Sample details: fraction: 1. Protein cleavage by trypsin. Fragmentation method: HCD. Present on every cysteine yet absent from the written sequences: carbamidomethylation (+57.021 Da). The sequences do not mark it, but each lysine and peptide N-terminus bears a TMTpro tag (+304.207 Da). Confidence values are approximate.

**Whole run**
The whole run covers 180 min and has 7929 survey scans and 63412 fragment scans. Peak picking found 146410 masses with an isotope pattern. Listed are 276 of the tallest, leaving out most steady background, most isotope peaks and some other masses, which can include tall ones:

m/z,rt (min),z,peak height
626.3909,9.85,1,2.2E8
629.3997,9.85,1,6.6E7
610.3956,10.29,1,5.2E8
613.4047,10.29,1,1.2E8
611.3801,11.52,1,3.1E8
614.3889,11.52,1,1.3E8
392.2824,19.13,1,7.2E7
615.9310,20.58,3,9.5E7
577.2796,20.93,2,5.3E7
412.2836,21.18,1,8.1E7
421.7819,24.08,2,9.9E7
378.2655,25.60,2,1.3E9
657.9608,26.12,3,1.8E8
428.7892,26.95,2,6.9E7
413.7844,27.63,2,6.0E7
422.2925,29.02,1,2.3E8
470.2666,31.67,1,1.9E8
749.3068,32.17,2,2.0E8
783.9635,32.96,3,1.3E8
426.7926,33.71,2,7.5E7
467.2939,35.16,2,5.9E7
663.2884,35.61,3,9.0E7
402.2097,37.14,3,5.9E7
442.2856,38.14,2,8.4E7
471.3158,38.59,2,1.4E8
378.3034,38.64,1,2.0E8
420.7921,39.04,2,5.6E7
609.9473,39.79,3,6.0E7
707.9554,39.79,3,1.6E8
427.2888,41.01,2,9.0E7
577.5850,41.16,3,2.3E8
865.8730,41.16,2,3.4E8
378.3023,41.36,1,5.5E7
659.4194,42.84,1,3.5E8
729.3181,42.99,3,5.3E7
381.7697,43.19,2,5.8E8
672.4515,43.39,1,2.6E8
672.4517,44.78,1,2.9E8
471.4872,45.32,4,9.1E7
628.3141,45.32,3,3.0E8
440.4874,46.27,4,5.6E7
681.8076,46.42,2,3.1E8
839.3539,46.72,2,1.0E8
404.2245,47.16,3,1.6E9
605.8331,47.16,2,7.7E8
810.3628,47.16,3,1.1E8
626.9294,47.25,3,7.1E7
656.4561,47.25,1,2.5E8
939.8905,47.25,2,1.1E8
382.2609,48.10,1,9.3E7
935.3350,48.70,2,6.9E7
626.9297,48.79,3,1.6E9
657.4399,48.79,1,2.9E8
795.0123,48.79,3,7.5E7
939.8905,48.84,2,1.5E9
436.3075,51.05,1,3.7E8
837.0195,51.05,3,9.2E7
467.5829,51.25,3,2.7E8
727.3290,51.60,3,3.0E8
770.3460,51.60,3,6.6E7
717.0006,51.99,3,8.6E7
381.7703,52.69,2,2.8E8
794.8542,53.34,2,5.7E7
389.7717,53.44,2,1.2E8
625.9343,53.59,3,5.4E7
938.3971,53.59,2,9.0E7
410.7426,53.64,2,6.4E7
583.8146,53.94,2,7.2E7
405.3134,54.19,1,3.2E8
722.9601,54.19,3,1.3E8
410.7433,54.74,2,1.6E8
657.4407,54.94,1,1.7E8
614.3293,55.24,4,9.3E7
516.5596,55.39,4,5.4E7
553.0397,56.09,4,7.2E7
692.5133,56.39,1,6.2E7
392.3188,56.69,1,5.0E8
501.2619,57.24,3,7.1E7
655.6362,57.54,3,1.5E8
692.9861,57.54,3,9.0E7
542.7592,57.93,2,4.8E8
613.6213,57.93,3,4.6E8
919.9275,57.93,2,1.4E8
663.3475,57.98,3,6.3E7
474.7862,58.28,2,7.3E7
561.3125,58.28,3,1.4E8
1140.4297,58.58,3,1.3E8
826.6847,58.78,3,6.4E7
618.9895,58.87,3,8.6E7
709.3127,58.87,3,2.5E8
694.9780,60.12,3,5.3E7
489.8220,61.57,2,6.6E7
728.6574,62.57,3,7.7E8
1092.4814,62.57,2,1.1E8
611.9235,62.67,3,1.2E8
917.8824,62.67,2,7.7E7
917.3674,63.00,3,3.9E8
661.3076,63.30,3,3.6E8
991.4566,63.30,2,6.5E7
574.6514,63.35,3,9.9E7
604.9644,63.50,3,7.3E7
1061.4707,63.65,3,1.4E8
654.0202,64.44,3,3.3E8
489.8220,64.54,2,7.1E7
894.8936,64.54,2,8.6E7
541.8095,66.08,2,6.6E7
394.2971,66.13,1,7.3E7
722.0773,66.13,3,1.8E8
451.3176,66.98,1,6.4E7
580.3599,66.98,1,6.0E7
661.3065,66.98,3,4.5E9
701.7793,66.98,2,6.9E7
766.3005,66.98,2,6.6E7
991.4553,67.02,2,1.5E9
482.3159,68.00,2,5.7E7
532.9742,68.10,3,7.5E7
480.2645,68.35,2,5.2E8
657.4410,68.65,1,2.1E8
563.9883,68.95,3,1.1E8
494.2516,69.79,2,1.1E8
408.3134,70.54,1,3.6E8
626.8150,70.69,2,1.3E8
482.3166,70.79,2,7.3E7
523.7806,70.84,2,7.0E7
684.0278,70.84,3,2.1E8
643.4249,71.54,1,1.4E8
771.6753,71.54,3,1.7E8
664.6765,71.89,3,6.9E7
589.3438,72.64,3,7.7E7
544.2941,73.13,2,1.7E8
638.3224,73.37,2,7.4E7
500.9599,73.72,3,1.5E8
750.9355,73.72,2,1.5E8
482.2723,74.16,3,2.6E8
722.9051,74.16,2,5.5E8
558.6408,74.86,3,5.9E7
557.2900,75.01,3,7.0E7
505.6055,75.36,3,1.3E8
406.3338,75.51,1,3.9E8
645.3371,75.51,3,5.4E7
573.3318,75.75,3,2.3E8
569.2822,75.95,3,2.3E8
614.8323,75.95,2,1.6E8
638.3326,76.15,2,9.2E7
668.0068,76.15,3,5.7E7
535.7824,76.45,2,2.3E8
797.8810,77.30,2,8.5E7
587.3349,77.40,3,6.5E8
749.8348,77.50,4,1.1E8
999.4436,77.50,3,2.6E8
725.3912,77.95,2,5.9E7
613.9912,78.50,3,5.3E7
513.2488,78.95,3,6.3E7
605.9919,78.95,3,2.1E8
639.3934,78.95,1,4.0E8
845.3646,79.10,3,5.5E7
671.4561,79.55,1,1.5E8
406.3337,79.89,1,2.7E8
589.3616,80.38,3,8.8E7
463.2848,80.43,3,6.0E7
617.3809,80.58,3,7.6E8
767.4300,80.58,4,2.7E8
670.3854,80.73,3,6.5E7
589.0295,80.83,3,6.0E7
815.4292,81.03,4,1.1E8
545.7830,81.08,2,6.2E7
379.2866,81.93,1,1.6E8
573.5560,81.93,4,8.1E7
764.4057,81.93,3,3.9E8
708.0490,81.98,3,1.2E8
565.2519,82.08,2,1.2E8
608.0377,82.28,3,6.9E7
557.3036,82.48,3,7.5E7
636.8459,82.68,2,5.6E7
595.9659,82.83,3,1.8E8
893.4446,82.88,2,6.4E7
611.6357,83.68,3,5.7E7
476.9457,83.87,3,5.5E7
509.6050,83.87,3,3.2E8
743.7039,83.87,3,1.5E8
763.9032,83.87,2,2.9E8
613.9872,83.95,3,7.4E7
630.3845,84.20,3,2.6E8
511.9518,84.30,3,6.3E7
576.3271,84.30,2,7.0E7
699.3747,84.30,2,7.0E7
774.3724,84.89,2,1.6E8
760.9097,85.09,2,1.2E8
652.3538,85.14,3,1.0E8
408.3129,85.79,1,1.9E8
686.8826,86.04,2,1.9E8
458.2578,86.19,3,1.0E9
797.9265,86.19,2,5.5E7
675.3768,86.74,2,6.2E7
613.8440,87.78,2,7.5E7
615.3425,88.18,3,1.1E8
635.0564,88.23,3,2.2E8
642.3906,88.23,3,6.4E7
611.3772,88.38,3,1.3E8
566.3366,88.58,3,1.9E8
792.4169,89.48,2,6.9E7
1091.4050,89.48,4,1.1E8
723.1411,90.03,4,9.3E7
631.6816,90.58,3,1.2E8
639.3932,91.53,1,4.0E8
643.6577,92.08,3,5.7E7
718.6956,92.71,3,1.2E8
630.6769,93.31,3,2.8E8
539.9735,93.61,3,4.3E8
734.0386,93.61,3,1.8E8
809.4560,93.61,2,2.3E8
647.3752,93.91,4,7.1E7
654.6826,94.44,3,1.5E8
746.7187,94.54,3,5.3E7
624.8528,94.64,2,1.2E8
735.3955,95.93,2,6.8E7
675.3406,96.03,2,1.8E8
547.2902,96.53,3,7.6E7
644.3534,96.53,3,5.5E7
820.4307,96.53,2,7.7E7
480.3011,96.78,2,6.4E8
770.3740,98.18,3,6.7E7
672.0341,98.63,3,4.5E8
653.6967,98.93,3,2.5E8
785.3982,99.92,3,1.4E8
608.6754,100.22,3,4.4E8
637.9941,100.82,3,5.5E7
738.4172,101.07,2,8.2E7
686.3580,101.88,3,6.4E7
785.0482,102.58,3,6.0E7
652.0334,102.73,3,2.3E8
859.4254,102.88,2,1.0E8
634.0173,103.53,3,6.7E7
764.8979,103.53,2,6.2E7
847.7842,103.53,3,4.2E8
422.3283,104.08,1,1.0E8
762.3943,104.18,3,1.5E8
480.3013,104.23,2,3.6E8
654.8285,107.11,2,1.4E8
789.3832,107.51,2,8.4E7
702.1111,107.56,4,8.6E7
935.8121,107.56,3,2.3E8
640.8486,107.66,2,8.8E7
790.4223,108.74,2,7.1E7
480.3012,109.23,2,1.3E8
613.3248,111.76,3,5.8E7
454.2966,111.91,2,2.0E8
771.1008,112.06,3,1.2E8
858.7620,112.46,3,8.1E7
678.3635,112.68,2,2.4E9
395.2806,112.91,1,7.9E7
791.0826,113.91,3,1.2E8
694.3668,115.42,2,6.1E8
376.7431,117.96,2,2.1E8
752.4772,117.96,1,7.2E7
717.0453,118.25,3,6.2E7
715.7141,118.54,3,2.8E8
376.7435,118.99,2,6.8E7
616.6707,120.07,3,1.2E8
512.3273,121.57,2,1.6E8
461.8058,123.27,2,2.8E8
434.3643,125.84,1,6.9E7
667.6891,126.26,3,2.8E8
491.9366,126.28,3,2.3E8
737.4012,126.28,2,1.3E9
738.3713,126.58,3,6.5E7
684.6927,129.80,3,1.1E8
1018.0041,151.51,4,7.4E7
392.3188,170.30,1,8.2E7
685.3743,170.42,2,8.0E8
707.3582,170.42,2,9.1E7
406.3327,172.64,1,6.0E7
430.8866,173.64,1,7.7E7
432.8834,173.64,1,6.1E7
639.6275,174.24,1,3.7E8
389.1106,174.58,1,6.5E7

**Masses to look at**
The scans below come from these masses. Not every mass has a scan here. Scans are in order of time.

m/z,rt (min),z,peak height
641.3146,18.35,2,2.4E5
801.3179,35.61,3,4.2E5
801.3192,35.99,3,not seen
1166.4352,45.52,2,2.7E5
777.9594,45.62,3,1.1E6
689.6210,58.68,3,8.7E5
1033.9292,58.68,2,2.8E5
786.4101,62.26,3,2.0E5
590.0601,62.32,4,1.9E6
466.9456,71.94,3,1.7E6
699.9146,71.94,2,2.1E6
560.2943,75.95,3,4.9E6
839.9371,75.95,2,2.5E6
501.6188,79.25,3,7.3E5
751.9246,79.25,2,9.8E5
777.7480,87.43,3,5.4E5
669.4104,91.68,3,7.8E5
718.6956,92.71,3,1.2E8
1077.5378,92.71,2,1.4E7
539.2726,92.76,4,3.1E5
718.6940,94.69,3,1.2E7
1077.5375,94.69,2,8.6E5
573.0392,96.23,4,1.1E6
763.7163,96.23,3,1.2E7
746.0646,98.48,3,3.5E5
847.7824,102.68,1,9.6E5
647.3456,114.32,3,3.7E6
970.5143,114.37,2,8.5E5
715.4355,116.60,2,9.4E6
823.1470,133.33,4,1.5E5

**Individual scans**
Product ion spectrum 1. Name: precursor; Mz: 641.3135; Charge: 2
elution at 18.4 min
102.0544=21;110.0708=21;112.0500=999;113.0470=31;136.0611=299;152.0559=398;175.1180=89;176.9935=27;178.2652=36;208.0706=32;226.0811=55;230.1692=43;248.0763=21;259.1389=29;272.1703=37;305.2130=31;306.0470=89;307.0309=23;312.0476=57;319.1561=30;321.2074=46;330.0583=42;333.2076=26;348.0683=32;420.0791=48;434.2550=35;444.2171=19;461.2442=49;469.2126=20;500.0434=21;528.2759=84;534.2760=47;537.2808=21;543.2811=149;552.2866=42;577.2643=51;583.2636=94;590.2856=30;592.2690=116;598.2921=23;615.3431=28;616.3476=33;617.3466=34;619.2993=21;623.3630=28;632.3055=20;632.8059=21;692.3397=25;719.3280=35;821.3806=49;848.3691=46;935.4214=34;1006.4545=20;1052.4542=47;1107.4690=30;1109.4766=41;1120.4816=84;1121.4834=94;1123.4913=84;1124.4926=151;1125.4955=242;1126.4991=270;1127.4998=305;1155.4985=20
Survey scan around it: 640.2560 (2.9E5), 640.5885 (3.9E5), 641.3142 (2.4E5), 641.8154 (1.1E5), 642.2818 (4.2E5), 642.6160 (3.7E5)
Top candidate: EEEENATR
Probability correct: 90%
Fragment assignments:
175.1180 → y1
821.3806 → b4
461.2442 → y4
848.3691 → y7
719.3280 → y6
434.2550 → b1
935.4214 → b5
305.2130 → whole tag
590.2856 → y5
259.1389 → y2-NH3
692.3397 → b3
102.0544 → imm(E)
632.8059 → prec-H2O++ isotope
1006.4545 → b6
632.3055 → prec-H2O++
444.2171 → y4-NH3

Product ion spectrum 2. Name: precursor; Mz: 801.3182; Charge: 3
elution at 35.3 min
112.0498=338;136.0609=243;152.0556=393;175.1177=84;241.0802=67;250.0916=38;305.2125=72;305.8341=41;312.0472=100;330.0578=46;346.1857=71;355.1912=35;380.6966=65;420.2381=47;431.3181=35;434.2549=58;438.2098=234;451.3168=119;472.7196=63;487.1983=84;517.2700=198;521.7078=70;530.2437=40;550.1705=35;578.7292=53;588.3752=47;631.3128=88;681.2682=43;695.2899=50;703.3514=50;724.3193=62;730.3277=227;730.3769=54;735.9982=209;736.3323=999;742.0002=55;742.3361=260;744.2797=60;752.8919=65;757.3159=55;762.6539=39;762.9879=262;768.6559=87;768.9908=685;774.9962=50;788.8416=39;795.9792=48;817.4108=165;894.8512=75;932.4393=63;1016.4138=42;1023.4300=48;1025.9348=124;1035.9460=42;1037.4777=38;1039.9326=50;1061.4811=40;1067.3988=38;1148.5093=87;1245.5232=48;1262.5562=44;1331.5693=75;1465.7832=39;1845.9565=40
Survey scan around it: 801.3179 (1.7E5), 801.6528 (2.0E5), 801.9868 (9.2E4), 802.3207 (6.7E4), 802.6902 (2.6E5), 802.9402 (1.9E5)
Top candidate: DRDS[Phospho]DS[Phospho]NSEDSVNPSSAR
Probability correct: 99%
Fragment assignments:
438.2098 → b5-H3PO4++
517.2700 → y5
817.4108 → y8
631.3128 → y6
1148.5093 → y11
768.6559 → prec-H3PO4+++
175.1177 → y1
487.1983 → b5++
1331.5693 → y13-H3PO4
305.2125 → whole tag
346.1857 → b3++
521.7078 → b6-H3PO4++
380.6966 → b4-H3PO4++
932.4393 → y9
744.2797 → b10-H3PO4++
730.3769 → y7
578.7292 → b7-H3PO4++
1245.5232 → y12-NH3
420.2381 → b1
1262.5562 → y12
1061.4811 → y10

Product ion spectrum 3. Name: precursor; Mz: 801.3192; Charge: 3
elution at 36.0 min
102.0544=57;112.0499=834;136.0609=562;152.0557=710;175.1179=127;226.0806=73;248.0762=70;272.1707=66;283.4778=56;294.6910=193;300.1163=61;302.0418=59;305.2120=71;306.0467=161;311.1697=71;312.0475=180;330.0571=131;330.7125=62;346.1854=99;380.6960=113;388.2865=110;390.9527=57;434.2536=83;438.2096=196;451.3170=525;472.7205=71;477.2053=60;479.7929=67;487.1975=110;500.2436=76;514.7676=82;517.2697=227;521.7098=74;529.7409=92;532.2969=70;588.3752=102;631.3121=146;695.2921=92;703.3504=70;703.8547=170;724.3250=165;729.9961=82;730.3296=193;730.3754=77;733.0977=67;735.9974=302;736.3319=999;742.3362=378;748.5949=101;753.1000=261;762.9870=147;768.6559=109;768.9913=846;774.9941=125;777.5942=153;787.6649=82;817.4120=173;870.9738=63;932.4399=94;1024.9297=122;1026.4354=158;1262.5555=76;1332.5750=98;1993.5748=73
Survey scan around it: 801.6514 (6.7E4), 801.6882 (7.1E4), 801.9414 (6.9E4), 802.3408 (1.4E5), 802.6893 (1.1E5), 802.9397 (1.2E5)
Same precursor as scan 2. The peaks in common include that scan's b5++, y1, y5, y6, y7, y8, y9 and y12.
Top candidate: DRDS[Phospho]DS[Phospho]NSEDSVNPSSAR
Probability correct: 98%
Fragment assignments:
517.2697 → y5
438.2096 → b5-H3PO4++
817.4120 → y8
631.3121 → y6
175.1179 → y1
380.6960 → b4-H3PO4++
487.1975 → b5++
768.6559 → prec-H3PO4+++
346.1854 → b3++
932.4399 → y9
730.3754 → y7
1262.5555 → y12
500.2436 → y5-NH3
521.7098 → b6-H3PO4++
305.2120 → whole tag
102.0544 → imm(E)

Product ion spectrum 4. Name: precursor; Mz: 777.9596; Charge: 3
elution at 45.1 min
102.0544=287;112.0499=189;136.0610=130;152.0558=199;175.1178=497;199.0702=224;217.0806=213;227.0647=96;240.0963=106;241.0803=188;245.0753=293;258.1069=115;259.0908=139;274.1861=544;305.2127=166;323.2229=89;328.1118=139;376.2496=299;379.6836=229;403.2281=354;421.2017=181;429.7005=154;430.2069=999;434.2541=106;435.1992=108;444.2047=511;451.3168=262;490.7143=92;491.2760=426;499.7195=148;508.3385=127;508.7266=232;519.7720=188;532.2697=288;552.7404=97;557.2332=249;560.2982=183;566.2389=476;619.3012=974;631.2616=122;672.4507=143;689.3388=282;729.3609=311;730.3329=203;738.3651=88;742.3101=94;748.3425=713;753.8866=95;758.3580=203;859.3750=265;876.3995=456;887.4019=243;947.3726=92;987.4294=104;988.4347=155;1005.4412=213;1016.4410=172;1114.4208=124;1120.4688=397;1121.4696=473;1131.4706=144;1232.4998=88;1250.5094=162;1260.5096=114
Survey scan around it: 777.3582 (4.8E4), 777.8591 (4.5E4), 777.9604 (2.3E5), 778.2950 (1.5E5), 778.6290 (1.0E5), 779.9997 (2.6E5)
Top candidate: ADS[Phospho]ES[Phospho]EEDEQESEEVR
Probability correct: 98%
Fragment assignments:
619.3012 → y5
748.3425 → y6
274.1861 → y2
175.1178 → y1
1121.4696 → y9 isotope
876.3995 → y7
491.2760 → b2
1120.4688 → y9
403.2281 → y3
376.2496 → b1
245.0753 → int. ED
532.2697 → y4
102.0544 → imm(E)
689.3388 → b4-H3PO4
859.3750 → y7-NH3
199.0702 → int. ES-H2O
1005.4412 → y8
217.0806 → int. ES
730.3329 → y6-H2O
241.0803 → int. EE-H2O
560.2982 → b3-H3PO4
305.2127 → whole tag
429.7005 → y7-H2O++
259.0908 → int. EE
1114.4208 → b7-H3PO4
258.1069 → int. EQ
240.0963 → int. EQ-H2O
987.4294 → y8-H2O
227.0647 → int. ED-H2O

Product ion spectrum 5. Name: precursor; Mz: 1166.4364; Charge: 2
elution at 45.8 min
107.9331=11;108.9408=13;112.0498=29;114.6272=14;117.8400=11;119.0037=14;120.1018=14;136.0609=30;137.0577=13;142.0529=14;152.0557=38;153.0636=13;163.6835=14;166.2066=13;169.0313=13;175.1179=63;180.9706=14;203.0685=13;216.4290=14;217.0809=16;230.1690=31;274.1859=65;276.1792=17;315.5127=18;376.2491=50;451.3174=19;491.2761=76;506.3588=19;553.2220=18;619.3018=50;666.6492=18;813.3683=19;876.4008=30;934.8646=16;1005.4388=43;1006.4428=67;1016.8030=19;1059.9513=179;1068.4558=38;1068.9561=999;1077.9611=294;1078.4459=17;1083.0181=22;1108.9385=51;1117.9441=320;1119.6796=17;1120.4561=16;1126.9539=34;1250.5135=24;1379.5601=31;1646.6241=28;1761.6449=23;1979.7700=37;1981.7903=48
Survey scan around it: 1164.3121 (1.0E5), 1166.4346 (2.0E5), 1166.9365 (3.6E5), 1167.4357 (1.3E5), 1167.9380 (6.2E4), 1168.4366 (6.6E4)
Same neutral mass as scan 4, in a different charge state. Shared peaks include scan 4's b1, b2, y1, y2, y5, y7 and y8.
Top candidate: ADS[Phospho]ES[Phospho]EEDEQESEEVR
Probability correct: 85%
Fragment assignments:
491.2761 → b2
274.1859 → y2
175.1179 → y1
619.3018 → y5
376.2491 → b1
1005.4388 → y8
876.4008 → y7

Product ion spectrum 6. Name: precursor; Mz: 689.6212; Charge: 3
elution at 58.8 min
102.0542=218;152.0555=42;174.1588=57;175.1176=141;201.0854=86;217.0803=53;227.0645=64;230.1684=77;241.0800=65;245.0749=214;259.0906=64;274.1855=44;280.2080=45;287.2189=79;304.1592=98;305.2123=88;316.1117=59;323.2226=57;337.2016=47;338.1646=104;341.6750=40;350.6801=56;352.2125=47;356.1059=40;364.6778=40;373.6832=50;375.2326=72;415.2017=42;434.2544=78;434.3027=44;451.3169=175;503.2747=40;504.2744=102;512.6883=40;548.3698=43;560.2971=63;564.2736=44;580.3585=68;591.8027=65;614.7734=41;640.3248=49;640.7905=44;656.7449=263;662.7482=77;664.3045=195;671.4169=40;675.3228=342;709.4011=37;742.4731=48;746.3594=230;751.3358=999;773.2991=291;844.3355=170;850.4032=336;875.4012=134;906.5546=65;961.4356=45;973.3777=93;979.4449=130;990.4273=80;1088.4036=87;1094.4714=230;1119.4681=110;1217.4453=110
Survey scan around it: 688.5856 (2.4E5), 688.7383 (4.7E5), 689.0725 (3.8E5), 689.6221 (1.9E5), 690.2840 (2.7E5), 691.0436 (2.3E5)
Top candidate: ES[Phospho]GDAEDEVSCETVR
Probability correct: 99%
Fragment assignments:
751.3358 → y6
675.3228 → b4-H3PO4
850.4032 → y7
773.2991 → b4
746.3594 → b5-H3PO4
1094.4714 → y9
102.0542 → imm(E)
245.0749 → int. ED
664.3045 → y5
844.3355 → b5
175.1176 → y1
875.4012 → b6-H3PO4
979.4449 → y8
1119.4681 → b8-H3PO4
1217.4453 → b8
504.2744 → y4
973.3777 → b6
305.2123 → whole tag
1088.4036 → b7
201.0854 → int. AE
990.4273 → b7-H3PO4
434.2544 → b1
375.2326 → y3
227.0645 → int. ED-H2O
560.2971 → b3-H3PO4
316.1117 → int. DAE
217.0803 → int. ED-CO
961.4356 → y8-H2O
274.1855 → y2
503.2747 → b2-H3PO4

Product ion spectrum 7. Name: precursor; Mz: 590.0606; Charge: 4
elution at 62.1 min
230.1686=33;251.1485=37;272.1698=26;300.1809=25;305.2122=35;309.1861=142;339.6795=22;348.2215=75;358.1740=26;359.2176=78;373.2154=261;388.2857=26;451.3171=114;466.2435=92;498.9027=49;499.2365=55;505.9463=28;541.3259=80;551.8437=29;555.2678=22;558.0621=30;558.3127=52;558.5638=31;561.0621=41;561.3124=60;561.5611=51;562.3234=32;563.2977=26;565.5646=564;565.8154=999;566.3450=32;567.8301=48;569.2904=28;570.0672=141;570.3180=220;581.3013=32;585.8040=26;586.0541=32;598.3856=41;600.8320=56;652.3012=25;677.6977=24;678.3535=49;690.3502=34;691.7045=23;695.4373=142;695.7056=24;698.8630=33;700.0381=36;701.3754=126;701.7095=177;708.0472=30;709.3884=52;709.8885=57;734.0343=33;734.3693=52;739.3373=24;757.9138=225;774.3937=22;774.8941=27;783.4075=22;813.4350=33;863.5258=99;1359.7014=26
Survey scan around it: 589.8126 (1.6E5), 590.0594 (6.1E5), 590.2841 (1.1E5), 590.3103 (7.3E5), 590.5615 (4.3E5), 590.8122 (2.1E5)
Top candidate: RSS[Phospho]QPPADRDPAPFK
Probability correct: 65%
Competing matches: RS[Phospho]SQPPADRDPAPFK (confidence 35%)
Fragment assignments, assuming the first:
565.8154 → prec-H3PO4++++ isotope
565.5646 → prec-H3PO4++++
373.2154 → b4-H3PO4++
757.9138 → y11++
309.1861 → b3-H3PO4++
695.4373 → y3
451.3171 → y1
863.5258 → y5
348.2215 → y3++
709.8885 → y10++ isotope
499.2365 → b10+++ isotope
709.3884 → y10++
498.9027 → b10+++
567.8301 → y7++
598.3856 → y2
305.2122 → whole tag
698.8630 → b10-H3PO4++
813.4350 → y12-NH3++
586.0541 → prec-NH3++++ isotope
358.1740 → b3++
563.2977 → b8-H3PO4++
585.8040 → prec-NH3++++
652.3012 → int. PPADRD
739.3373 → b10-NH3++

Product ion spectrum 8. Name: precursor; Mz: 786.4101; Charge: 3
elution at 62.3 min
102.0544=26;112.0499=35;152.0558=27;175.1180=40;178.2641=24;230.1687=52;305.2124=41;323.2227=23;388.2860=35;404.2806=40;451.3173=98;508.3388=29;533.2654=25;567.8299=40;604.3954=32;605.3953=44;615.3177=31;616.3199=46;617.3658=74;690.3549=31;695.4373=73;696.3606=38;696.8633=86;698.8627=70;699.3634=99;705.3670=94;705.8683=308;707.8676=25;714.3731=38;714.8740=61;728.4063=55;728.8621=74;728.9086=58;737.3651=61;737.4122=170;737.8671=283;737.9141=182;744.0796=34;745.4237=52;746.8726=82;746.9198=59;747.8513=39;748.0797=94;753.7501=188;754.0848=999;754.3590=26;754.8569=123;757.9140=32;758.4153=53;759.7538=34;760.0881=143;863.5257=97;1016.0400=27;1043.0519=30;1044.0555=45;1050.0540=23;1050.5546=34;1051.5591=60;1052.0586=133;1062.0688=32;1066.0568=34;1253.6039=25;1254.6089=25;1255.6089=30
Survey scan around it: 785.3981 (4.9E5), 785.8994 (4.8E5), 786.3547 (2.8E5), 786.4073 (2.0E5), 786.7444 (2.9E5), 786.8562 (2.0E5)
Top candidate: RSS[Phospho]QPPADRDPAPFK
Probability correct: 45%
Competing matches: RS[Phospho]SQPPADRDPAPFK (confidence 40%)
Fragment assignments, assuming the first:
753.7501 → prec-H3PO4+++
699.3634 → b10-H3PO4++ isotope
451.3173 → y1
863.5257 → y5
617.3658 → b3-H3PO4
695.4373 → y3
698.8627 → b10-H3PO4++
758.4153 → y11++ isotope
745.4237 → b4-H3PO4
305.2124 → whole tag
567.8299 → y7++
747.8513 → b10++
757.9140 → y11++

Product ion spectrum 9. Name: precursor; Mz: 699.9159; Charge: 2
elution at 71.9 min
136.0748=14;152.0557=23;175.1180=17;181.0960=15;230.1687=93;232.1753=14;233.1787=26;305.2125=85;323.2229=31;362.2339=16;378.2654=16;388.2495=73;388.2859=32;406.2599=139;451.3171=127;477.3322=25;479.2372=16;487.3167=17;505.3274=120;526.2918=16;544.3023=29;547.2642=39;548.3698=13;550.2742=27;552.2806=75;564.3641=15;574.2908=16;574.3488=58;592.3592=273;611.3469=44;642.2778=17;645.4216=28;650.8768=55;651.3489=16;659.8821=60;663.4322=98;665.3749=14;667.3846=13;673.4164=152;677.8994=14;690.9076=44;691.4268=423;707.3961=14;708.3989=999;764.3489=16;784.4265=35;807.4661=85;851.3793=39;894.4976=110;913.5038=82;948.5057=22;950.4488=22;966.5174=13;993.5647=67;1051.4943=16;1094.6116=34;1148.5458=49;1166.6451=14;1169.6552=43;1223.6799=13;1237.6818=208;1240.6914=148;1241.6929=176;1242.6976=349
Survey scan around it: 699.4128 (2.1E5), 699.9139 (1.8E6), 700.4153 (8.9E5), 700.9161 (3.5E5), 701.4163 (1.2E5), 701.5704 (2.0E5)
Top candidate: TVSVPCK
Probability correct: 99%
Fragment assignments:
708.3989 → y3
691.4268 → b4
592.3592 → b3
673.4164 → b4-H2O
406.2599 → b1
451.3171 → y1
505.3274 → b2
894.4976 → y5
663.4322 → a4
807.4661 → y4
305.2125 → whole tag
993.5647 → y6
574.3488 → b3-H2O
611.3469 → y2
690.9076 → prec-H2O++
477.3322 → a2
948.5057 → b6
487.3167 → b2-H2O
378.2654 → a1
564.3641 → a3

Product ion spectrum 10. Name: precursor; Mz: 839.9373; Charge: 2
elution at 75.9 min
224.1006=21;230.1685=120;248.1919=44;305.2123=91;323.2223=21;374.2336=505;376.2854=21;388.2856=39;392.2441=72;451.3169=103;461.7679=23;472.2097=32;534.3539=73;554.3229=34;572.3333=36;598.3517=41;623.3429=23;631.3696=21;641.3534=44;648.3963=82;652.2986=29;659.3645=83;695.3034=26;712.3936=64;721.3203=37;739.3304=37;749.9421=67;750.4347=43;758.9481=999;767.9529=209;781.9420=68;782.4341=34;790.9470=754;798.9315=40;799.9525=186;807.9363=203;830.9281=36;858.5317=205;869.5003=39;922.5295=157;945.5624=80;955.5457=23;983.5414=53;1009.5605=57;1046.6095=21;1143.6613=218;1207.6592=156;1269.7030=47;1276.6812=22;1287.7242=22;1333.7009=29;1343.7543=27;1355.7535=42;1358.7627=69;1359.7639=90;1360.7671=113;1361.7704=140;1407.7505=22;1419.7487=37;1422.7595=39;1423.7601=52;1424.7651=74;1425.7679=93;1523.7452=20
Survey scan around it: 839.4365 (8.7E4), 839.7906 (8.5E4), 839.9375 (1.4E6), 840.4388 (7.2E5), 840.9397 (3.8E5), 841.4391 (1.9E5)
Top candidate: S[Phospho]PTSPLNM[Oxidation]K
Probability correct: 99%
Fragment assignments:
790.9470 → prec-H3PO4++
1143.6613 → y8-CH4SO
858.5317 → y5-CH4SO
807.9363 → prec-CH4SO++
922.5295 → y5
1207.6592 → y8
451.3169 → y1
305.2123 → whole tag
659.3645 → b4-H3PO4
648.3963 → y3-CH4SO
945.5624 → y6-CH4SO
534.3539 → y2-CH4SO
712.3936 → y3
1009.5605 → y6
983.5414 → b7-H3PO4
598.3517 → y2
869.5003 → b6-H3PO4
739.3304 → b4-H2O
830.9281 → prec-H2O++
572.3333 → b3-H3PO4
472.2097 → b1
652.2986 → b3-H2O
461.7679 → y5++
1046.6095 → y7-CH4SO

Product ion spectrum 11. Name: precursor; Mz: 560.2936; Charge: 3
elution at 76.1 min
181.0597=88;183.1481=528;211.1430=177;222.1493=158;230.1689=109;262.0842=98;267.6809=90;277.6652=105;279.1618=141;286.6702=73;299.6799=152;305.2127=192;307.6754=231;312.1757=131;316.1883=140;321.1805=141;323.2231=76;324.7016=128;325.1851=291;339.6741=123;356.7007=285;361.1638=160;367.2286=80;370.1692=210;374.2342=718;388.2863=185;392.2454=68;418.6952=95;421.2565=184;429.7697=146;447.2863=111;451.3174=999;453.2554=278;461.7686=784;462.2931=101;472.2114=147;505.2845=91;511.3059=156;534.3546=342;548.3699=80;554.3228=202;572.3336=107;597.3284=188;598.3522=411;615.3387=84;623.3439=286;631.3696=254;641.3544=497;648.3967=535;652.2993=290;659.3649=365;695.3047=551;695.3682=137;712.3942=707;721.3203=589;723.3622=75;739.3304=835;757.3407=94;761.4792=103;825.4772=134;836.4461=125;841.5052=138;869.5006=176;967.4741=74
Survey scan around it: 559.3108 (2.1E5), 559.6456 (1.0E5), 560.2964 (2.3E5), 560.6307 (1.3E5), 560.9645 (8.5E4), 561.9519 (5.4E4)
The same neutral mass as scan 10, in a different charge state and at about the same time. Shared peaks include scan 10's b1, y1, y2, y3 and y5++.
Top candidate: S[Phospho]PTSPLNM[Oxidation]K
Probability correct: 99%
Fragment assignments:
451.3174 → y1
739.3304 → b4-H2O
461.7686 → y5++
712.3942 → y3
648.3967 → y3-CH4SO
598.3522 → y2
659.3649 → b4-H3PO4
534.3546 → y2-CH4SO
325.1851 → int. PLN
652.2993 → b3-H2O
356.7007 → y3++
453.2554 → y5-NH3++
305.2127 → whole tag
869.5006 → b6-H3PO4
299.6799 → y2++
472.2114 → b1
429.7697 → y5-CH4SO++
695.3682 → y3-NH3
825.4772 → y4
324.7016 → y3-CH4SO++
572.3336 → b3-H3PO4
761.4792 → y4-CH4SO
757.3407 → b4
505.2845 → y6++
267.6809 → y2-CH4SO++
967.4741 → b6

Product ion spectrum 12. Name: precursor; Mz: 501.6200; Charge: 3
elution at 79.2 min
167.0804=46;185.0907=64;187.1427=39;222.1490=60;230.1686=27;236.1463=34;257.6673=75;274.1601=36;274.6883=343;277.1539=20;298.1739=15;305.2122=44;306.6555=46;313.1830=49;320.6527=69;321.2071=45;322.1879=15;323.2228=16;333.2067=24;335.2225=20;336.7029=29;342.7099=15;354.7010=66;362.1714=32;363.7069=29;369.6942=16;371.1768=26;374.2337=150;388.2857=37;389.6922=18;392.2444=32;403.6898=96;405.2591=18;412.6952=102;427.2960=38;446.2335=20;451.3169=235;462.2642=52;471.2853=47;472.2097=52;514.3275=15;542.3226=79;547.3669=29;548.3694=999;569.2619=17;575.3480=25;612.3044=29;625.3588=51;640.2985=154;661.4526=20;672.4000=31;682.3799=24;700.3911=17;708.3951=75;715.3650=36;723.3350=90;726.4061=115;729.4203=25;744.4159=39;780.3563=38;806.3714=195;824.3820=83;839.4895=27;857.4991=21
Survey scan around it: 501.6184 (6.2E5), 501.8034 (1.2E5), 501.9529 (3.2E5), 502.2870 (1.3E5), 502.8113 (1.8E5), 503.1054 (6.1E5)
Top candidate: S[Phospho]PATTLPK
Probability correct: 99%
Fragment assignments:
548.3694 → y2
274.6883 → y2++
451.3169 → y1
640.2985 → b3
723.3350 → b4-H2O
824.3820 → b5-H2O
542.3226 → b3-H3PO4
472.2097 → b1
471.2853 → b2-H3PO4
305.2122 → whole tag
744.4159 → b5-H3PO4
612.3044 → a3
857.4991 → b6-H3PO4
661.4526 → y3
569.2619 → b2

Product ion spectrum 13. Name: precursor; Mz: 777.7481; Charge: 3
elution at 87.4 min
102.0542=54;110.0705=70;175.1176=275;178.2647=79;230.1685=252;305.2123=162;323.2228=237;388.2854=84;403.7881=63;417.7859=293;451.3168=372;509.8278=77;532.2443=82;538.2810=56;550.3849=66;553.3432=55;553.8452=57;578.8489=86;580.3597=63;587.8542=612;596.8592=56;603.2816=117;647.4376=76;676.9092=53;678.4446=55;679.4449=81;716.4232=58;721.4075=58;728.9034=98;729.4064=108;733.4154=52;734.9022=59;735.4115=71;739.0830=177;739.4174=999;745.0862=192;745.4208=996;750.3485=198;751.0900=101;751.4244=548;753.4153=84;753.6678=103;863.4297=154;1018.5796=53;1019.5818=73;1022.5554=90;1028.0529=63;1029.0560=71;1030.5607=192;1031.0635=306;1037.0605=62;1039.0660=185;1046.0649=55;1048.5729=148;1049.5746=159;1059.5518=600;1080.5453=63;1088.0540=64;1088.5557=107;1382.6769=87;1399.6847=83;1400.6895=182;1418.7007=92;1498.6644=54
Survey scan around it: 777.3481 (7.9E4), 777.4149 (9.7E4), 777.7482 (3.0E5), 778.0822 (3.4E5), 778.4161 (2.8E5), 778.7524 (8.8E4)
Top candidate: PKPSSS[Phospho]PVIFAGGQDR
Probability correct: 98%
Fragment assignments:
587.8542 → b6-H3PO4++
1059.5518 → y10
417.7859 → b2++
175.1176 → y1
750.3485 → y7
745.0862 → prec-H3PO4+++
305.2123 → whole tag
863.4297 → y8
603.2816 → y6
1399.6847 → y14-H3PO4
532.2443 → y5
509.8278 → b4++
734.9022 → b8++
553.8452 → b5++ isotope
553.3432 → b5++

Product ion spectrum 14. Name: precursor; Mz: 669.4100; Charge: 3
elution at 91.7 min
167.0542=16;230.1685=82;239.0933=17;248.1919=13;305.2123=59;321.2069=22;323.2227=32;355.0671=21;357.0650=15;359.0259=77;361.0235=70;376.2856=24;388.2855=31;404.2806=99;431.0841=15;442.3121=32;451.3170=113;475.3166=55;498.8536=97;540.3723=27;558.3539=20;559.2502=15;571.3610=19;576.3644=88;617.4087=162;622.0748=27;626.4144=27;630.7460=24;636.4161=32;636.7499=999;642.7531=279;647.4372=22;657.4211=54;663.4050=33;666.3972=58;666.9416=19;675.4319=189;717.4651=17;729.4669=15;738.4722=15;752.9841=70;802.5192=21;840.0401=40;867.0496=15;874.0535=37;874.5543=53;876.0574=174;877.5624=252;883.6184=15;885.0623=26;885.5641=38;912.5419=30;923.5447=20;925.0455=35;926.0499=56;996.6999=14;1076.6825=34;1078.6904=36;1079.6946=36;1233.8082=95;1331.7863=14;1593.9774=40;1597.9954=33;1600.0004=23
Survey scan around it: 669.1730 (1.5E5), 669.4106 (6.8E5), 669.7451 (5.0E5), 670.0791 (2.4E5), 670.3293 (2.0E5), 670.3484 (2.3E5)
Top candidate: VATVPGT[Phospho]LKK
Probability correct: 99%
Fragment assignments:
636.7499 → prec-H3PO4+++
675.4319 → b4
617.4087 → y6-H3PO4++
451.3170 → y1
404.2806 → b1
498.8536 → y3++
1233.8082 → y6-H3PO4
576.3644 → b3
752.9841 → y9-H3PO4++
305.2123 → whole tag
666.3972 → y6++
475.3166 → b2
657.4211 → b4-H2O
663.4050 → prec-H2O+++
442.3121 → y2++
912.5419 → b7-H3PO4
540.3723 → y4-H3PO4++
376.2856 → a1
647.4372 → a4
558.3539 → b3-H2O
666.9416 → y7-H3PO4++
717.4651 → y8-H3PO4++
729.4669 → b9-H3PO4++
883.6184 → y2
1331.7863 → y6
996.6999 → y3

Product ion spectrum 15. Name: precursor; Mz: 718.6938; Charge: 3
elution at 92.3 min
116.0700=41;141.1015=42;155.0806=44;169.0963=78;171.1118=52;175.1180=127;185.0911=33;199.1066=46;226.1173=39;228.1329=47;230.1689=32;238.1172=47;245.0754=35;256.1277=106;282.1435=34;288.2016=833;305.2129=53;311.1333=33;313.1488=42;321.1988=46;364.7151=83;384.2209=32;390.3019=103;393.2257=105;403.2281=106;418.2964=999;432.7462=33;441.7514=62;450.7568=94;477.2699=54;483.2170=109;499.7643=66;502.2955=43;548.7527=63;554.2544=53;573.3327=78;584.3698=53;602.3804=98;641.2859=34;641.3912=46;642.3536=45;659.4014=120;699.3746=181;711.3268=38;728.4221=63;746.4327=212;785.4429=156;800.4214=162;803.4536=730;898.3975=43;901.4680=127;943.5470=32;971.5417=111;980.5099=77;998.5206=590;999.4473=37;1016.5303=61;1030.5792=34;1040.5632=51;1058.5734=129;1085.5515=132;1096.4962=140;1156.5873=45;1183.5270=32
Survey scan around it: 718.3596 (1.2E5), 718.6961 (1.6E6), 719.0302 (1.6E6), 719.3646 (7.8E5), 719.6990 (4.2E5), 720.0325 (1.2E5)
Top candidate: LPSGSGPASPTTGS[Phospho]AVDIR
Probability correct: 98%
Fragment assignments:
418.2964 → b1
288.2016 → y2
803.4536 → b6
998.5206 → y10-H3PO4
746.4327 → b5
699.3746 → y7-H3PO4
800.4214 → y8-H3PO4
785.4429 → b6-H2O
1096.4962 → y10
1085.5515 → y11-H3PO4
1058.5734 → b9
175.1180 → y1
901.4680 → y9-H3PO4
659.4014 → b4
971.5417 → b8
483.2170 → int. PSGSGP
403.2281 → y3
256.1277 → int. PAS
390.3019 → a1
602.3804 → b3
573.3327 → y5
169.0963 → int. PA
499.7643 → y10-H3PO4++
548.7527 → y10++
728.4221 → b5-H2O
305.2129 → whole tag
584.3698 → b3-H2O
171.1118 → int. AV
1040.5632 → b9-H2O
238.1172 → int. PAS-H2O
641.3912 → b4-H2O
199.1066 → int. PT
1156.5873 → y12-H3PO4
642.3536 → y6-H3PO4
155.0806 → int. GP
502.2955 → y4
898.3975 → y8
313.1488 → int. SGPA
141.1015 → int. PA-CO
226.1173 → int. GPA
999.4473 → y9
1030.5792 → a9
185.0911 → int. PS
1183.5270 → y11
943.5470 → a8

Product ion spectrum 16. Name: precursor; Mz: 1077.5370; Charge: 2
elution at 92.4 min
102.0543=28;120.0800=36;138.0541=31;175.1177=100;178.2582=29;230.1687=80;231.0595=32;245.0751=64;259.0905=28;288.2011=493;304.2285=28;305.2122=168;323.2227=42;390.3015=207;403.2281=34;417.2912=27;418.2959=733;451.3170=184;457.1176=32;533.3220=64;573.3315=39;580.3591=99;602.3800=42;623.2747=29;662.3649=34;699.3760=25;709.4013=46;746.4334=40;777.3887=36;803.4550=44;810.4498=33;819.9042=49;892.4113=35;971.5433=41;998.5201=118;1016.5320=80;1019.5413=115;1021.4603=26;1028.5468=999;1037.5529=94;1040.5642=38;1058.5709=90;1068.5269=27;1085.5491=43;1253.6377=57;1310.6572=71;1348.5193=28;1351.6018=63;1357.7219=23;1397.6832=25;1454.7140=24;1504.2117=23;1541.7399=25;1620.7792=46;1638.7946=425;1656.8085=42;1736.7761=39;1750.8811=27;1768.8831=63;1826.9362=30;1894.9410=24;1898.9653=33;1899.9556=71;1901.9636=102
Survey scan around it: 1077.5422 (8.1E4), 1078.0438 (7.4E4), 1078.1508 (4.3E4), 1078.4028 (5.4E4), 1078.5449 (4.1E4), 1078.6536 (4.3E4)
The same neutral mass as scan 15, in a different charge state and at about the same time. The peaks in common include scan 15's b5, b6, b8, b9, y1, y2, y3 and y5.
Top candidate: LPSGSGPASPTTGS[Phospho]AVDIR
Probability correct: 90%
Competing matches: LPSGSGPAS[Phospho]PTTGSAVDIR (confidence 5%)
Fragment assignments, assuming the first:
1028.5468 → prec-H3PO4++
418.2959 → b1
288.2011 → y2
1638.7946 → y18-H3PO4
390.3015 → a1
305.2122 → whole tag
998.5201 → y10-H3PO4
175.1177 → y1
1058.5709 → b9
1310.6572 → y14-H3PO4
1768.8831 → b17-H3PO4
1253.6377 → y13-H3PO4
819.9042 → y18-H3PO4++
803.4550 → b6
1085.5491 → y11-H3PO4
602.3800 → b3
971.5433 → b8
746.4334 → b5
573.3315 → y5
1736.7761 → y18
1040.5642 → b9-H2O
403.2281 → y3
1068.5269 → prec-H2O++
699.3760 → y7-H3PO4
1397.6832 → y15-H3PO4
1541.7399 → y17-H3PO4
1454.7140 → y16-H3PO4
1357.7219 → b12

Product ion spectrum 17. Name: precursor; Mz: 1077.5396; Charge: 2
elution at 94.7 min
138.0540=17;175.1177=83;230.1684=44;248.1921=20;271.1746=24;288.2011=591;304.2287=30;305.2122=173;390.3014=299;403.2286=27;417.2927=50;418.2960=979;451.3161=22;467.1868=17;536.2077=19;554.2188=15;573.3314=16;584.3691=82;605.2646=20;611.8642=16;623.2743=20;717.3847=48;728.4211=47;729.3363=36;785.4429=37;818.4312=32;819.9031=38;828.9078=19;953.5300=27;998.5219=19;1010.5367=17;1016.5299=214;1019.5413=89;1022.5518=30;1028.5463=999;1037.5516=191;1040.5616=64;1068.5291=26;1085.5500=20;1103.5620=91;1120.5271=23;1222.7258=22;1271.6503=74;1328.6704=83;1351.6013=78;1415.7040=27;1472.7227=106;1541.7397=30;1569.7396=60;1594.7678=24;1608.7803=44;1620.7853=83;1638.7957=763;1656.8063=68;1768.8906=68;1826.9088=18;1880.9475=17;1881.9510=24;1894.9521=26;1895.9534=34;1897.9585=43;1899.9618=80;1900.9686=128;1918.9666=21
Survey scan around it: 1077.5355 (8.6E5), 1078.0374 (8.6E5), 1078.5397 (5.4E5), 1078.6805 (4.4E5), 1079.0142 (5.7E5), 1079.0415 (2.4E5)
The same neutral mass as scan 15, in a different charge state, but 2 min later. A modification may sit on another residue here, which would move the fragments between the two sites. Shared peaks include that scan's b1, y1, y2, y3 and y5.
Top candidate: LPS[Phospho]GSGPASPTTGSAVDIR
Probability correct: 99%
Fragment assignments:
1028.5463 → prec-H3PO4++
418.2960 → b1
1638.7957 → y18-H3PO4
288.2011 → y2
390.3014 → a1
1016.5299 → y10
305.2122 → whole tag
1472.7227 → y16
1103.5620 → y11
1328.6704 → y14
175.1177 → y1
584.3691 → b3-H3PO4
1271.6503 → y13
1768.8906 → b17-H3PO4
1040.5616 → b9-H3PO4
717.3847 → y7
728.4211 → b5-H3PO4
819.9031 → y18-H3PO4++
785.4429 → b6-H3PO4
818.4312 → y8
1541.7397 → y17-H3PO4
1415.7040 → y15
403.2286 → y3
953.5300 → b8-H3PO4
1068.5291 → prec-H2O++
271.1746 → y2-NH3
1120.5271 → b9-H2O
1085.5500 → y11-H2O
998.5219 → y10-H2O
573.3314 → y5

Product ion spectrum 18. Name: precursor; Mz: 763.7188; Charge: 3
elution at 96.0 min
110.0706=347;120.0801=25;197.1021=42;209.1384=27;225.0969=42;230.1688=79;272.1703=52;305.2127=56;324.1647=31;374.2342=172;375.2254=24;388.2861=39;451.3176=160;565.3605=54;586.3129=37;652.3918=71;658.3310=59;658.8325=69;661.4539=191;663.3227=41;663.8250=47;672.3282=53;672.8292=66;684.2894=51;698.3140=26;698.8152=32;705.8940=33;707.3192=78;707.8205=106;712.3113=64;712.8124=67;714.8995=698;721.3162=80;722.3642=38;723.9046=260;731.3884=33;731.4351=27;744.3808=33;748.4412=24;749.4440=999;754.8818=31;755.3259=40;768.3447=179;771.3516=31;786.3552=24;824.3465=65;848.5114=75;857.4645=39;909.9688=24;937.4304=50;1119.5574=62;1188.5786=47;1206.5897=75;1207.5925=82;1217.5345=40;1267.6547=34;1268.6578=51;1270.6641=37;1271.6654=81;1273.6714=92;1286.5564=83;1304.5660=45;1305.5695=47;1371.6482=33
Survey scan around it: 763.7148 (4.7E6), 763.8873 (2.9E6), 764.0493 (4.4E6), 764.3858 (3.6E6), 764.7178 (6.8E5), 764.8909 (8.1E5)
Top candidate: S[Phospho]PDASIFDSHVPSNK
Probability correct: 99%
Fragment assignments:
749.4440 → y4
110.0706 → imm(H)
451.3176 → y1
1286.5564 → b9-H2O
1207.5925 → b9-H3PO4 isotope
721.3162 → b10++
848.5114 → y5
1206.5897 → b9-H3PO4
652.3918 → y3
712.8124 → b10-H2O++ isotope
672.8292 → b10-H3PO4++ isotope
824.3465 → b5-H2O
712.3113 → b10-H2O++
1119.5574 → b8-H3PO4
305.2127 → whole tag
565.3605 → y2
672.3282 → b10-H3PO4++
684.2894 → b3
937.4304 → b6-H2O
1305.5695 → b9 isotope
1304.5660 → b9
225.0969 → int. SH
197.1021 → int. SH-CO
1217.5345 → b8
755.3259 → b4
857.4645 → b6-H3PO4
586.3129 → b3-H3PO4
744.3808 → b5-H3PO4
324.1647 → int. SHV
731.4351 → y4-H2O
120.0801 → imm(F)
375.2254 → y4++

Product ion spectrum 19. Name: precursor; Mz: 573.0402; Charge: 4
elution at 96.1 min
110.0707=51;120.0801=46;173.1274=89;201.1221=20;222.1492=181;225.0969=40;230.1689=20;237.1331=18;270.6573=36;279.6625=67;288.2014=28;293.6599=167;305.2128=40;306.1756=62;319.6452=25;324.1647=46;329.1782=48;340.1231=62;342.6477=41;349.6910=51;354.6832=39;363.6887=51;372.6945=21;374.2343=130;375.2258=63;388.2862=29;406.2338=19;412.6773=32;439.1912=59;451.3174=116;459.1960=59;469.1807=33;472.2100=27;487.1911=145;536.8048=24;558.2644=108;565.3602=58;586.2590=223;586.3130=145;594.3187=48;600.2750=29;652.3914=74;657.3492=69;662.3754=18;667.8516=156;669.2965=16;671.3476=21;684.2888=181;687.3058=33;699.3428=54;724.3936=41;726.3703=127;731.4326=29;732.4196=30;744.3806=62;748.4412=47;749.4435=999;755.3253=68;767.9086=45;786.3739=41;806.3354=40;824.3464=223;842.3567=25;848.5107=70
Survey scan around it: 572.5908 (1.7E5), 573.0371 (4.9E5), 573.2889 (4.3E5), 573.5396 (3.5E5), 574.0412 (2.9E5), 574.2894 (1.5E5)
Same neutral mass as scan 18, at another charge and at about the same time. Shared peaks include that scan's b3, b4, y1, y2, y3, y4, y4++ and y5.
Top candidate: S[Phospho]PDASIFDSHVPSNK
Probability correct: 99%
Fragment assignments:
749.4435 → y4
824.3464 → b5-H2O
684.2888 → b3
667.8516 → y9++
487.1911 → int. FDSH
586.3130 → b3-H3PO4
451.3174 → y1
173.1274 → int. SI-CO
652.3914 → y3
848.5107 → y5
657.3492 → b4-H3PO4
755.3253 → b4
375.2258 → y4++
340.1231 → int. DSH
744.3806 → b5-H3PO4
439.1912 → int. DSHV
565.3602 → y2
110.0707 → imm(H)
594.3187 → y8++
120.0801 → imm(F)
324.1647 → int. SHV
767.9086 → y11++
724.3936 → y10++
225.0969 → int. SH
305.2128 → whole tag
732.4196 → y4-NH3
731.4326 → y4-H2O
472.2100 → b1
842.3567 → b5
536.8048 → y7++
201.1221 → int. SI
237.1331 → int. HV

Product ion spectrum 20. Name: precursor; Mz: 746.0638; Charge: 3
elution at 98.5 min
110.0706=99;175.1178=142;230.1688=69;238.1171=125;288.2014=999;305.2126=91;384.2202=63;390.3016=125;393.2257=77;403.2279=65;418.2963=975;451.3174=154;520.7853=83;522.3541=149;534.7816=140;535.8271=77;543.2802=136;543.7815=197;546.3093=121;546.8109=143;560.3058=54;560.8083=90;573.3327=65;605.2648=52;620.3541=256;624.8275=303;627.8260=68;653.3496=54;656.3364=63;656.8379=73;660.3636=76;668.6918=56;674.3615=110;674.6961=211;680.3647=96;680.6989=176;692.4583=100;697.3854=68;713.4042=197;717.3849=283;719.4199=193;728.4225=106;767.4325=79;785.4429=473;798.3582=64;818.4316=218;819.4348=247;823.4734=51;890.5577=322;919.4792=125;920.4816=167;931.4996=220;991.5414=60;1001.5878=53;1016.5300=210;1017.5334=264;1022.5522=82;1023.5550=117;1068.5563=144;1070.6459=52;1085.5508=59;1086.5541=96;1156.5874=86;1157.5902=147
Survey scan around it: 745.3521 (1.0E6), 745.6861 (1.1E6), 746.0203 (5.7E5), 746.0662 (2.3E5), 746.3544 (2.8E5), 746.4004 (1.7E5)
Top candidate: SLDVPDHPT[Phospho]PTGLAK
Probability correct: 98%
Fragment assignments:
890.5577 → y6
624.8275 → b9-H3PO4++
620.3541 → b3
931.4996 → b6
713.4042 → prec-H3PO4+++
719.4199 → b4
451.3174 → y1
522.3541 → y2
1068.5563 → b7
534.7816 → b7++
692.4583 → y4
110.0706 → imm(H)
305.2126 → whole tag
535.8271 → y8-H3PO4++
653.3496 → y9++
1070.6459 → y8-H3PO4

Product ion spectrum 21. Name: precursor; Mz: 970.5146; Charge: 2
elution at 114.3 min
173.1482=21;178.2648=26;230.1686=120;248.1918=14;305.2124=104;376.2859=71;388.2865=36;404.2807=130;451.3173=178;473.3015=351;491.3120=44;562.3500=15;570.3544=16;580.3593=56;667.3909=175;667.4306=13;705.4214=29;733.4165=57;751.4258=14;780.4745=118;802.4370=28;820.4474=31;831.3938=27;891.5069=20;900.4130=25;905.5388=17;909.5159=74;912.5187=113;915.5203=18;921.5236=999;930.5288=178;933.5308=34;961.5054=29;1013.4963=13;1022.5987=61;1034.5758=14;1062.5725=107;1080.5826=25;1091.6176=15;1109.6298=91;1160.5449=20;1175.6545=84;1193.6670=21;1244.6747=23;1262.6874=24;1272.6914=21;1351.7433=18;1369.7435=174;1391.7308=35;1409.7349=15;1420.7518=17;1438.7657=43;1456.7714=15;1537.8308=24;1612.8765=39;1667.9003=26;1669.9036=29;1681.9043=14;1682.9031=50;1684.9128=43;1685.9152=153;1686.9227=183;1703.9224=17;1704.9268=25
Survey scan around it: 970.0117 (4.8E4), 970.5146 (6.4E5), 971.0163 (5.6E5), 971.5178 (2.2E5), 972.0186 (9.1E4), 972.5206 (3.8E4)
Top candidate: VS[Phospho]PYSLEISEK
Probability correct: 99%
Fragment assignments:
921.5236 → prec-H3PO4++
473.3015 → b2-H3PO4
451.3173 → y1
667.3909 → y3
1369.7435 → y9
404.2807 → b1
780.4745 → y4
1062.5725 → b7-H3PO4
305.2124 → whole tag
1109.6298 → y7
1175.6545 → b8-H3PO4
909.5159 → y5
376.2859 → a1
1022.5987 → y6
733.4165 → b4-H3PO4
580.3593 → y2
1438.7657 → y10-H3PO4
1391.7308 → b10-H3PO4
933.5308 → b6-H3PO4
820.4474 → b5-H3PO4
961.5054 → prec-H2O++
831.3938 → b4
900.4130 → b5-H2O
1262.6874 → b9-H3PO4
1272.6914 → y8
891.5069 → y5-H2O
1160.5449 → b7
1351.7433 → y9-H2O
570.3544 → b3-H3PO4
562.3500 → y2-H2O
1091.6176 → y7-H2O
1013.4963 → b6-H2O

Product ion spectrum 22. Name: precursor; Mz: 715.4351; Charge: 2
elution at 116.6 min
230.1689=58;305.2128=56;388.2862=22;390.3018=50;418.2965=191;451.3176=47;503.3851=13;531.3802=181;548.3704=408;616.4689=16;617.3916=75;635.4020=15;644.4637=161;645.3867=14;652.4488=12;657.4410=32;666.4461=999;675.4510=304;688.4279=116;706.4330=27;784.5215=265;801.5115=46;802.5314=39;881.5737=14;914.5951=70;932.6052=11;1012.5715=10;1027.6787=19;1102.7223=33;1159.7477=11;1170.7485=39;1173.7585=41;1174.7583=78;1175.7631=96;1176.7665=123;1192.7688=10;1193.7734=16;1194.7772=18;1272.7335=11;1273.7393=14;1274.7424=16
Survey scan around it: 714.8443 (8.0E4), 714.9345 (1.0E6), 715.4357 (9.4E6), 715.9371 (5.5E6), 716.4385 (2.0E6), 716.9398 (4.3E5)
Top candidate: LLLAS[Phospho]PK
Probability correct: 85%
Fragment assignments:
666.4461 → prec-H3PO4++
548.3704 → y2
784.5215 → b5-H3PO4
418.2965 → b1
531.3802 → b2
644.4637 → b3
688.4279 → y4-H3PO4
617.3916 → y3-H3PO4
914.5951 → y6-H3PO4
305.2128 → whole tag
390.3018 → a1
451.3176 → y1
801.5115 → y5-H3PO4
706.4330 → prec-H2O++
616.4689 → a3
881.5737 → b6-H3PO4
503.3851 → a2
1012.5715 → y6

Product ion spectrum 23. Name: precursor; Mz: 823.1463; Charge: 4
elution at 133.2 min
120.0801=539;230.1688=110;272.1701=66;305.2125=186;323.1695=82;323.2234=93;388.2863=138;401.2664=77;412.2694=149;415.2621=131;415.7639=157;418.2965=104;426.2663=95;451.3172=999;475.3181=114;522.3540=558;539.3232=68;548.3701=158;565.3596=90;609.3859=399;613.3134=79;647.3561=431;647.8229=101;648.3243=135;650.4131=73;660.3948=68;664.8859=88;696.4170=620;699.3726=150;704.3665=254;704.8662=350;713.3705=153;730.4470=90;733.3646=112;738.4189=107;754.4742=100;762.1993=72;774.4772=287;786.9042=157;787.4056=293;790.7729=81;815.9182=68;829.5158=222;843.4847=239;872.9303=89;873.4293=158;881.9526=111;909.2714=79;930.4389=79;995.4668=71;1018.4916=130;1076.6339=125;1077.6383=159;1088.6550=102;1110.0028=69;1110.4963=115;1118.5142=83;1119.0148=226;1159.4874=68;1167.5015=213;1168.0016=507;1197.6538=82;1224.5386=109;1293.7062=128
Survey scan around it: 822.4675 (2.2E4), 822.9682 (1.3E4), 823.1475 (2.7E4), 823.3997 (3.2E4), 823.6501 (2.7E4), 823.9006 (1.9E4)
Top candidate: IRSS[Phospho]VPSGGSLFGDDEDDDLFSSAK
Probability correct: 60%
Competing matches: IRS[Phospho]SVPSGGSLFGDDEDDDLFSSAK (confidence 35%)
Fragment assignments, assuming the first:
451.3172 → y1
696.4170 → y4
522.3540 → y2
120.0801 → imm(F)
1168.0016 → b19++ isotope
609.3859 → y3
704.8662 → b11-H2O++ isotope
787.4056 → b12++ isotope
704.3665 → b11-H2O++
843.4847 → y5
829.5158 → b5-H3PO4
1167.5015 → b19++
305.2125 → whole tag
873.4293 → b14++ isotope
786.9042 → b12++
713.3705 → b11++
648.3243 → b10-H2O++ isotope
415.2621 → b5-H3PO4++
418.2965 → b1
647.8229 → b10-H2O++
730.4470 → b4-H3PO4
872.9303 → b14++
1118.5142 → b19-H3PO4++
613.3134 → b9++
930.4389 → b15++

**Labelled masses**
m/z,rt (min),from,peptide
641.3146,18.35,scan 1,EEEENATR
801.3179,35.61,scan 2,DRDS[Phospho]DS[Phospho]NSEDSVNPSSAR
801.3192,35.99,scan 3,DRDS[Phospho]DS[Phospho]NSEDSVNPSSAR
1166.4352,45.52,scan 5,ADS[Phospho]ES[Phospho]EEDEQESEEVR
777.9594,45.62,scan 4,ADS[Phospho]ES[Phospho]EEDEQESEEVR
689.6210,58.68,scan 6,ES[Phospho]GDAEDEVSCETVR
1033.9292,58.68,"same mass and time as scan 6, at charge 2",ES[Phospho]GDAEDEVSCETVR
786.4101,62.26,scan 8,RSS[Phospho]QPPADRDPAPFK (site uncertain)
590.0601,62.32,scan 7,RSS[Phospho]QPPADRDPAPFK (site uncertain)
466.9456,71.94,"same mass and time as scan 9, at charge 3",TVSVPCK
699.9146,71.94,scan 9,TVSVPCK
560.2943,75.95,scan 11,S[Phospho]PTSPLNM[Oxidation]K
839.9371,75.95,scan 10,S[Phospho]PTSPLNM[Oxidation]K
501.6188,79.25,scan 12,S[Phospho]PATTLPK
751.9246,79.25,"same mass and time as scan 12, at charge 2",S[Phospho]PATTLPK
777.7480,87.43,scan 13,PKPSSS[Phospho]PVIFAGGQDR
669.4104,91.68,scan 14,VATVPGT[Phospho]LKK
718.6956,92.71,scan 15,LPSGSGPASPTTGS[Phospho]AVDIR
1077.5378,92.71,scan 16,LPSGSGPASPTTGS[Phospho]AVDIR (site uncertain)
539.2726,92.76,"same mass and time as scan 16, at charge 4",LPSGSGPASPTTGS[Phospho]AVDIR (site uncertain)
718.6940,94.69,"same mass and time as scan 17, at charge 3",LPS[Phospho]GSGPASPTTGSAVDIR
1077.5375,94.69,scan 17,LPS[Phospho]GSGPASPTTGSAVDIR
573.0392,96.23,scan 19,S[Phospho]PDASIFDSHVPSNK
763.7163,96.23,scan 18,S[Phospho]PDASIFDSHVPSNK
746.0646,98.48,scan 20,SLDVPDHPT[Phospho]PTGLAK
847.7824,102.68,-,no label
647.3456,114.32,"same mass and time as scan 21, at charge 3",VS[Phospho]PYSLEISEK
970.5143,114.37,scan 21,VS[Phospho]PYSLEISEK
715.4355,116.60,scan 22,LLLAS[Phospho]PK
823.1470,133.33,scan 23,IRSS[Phospho]VPSGGSLFGDDEDDDLFSSAK (site uncertain)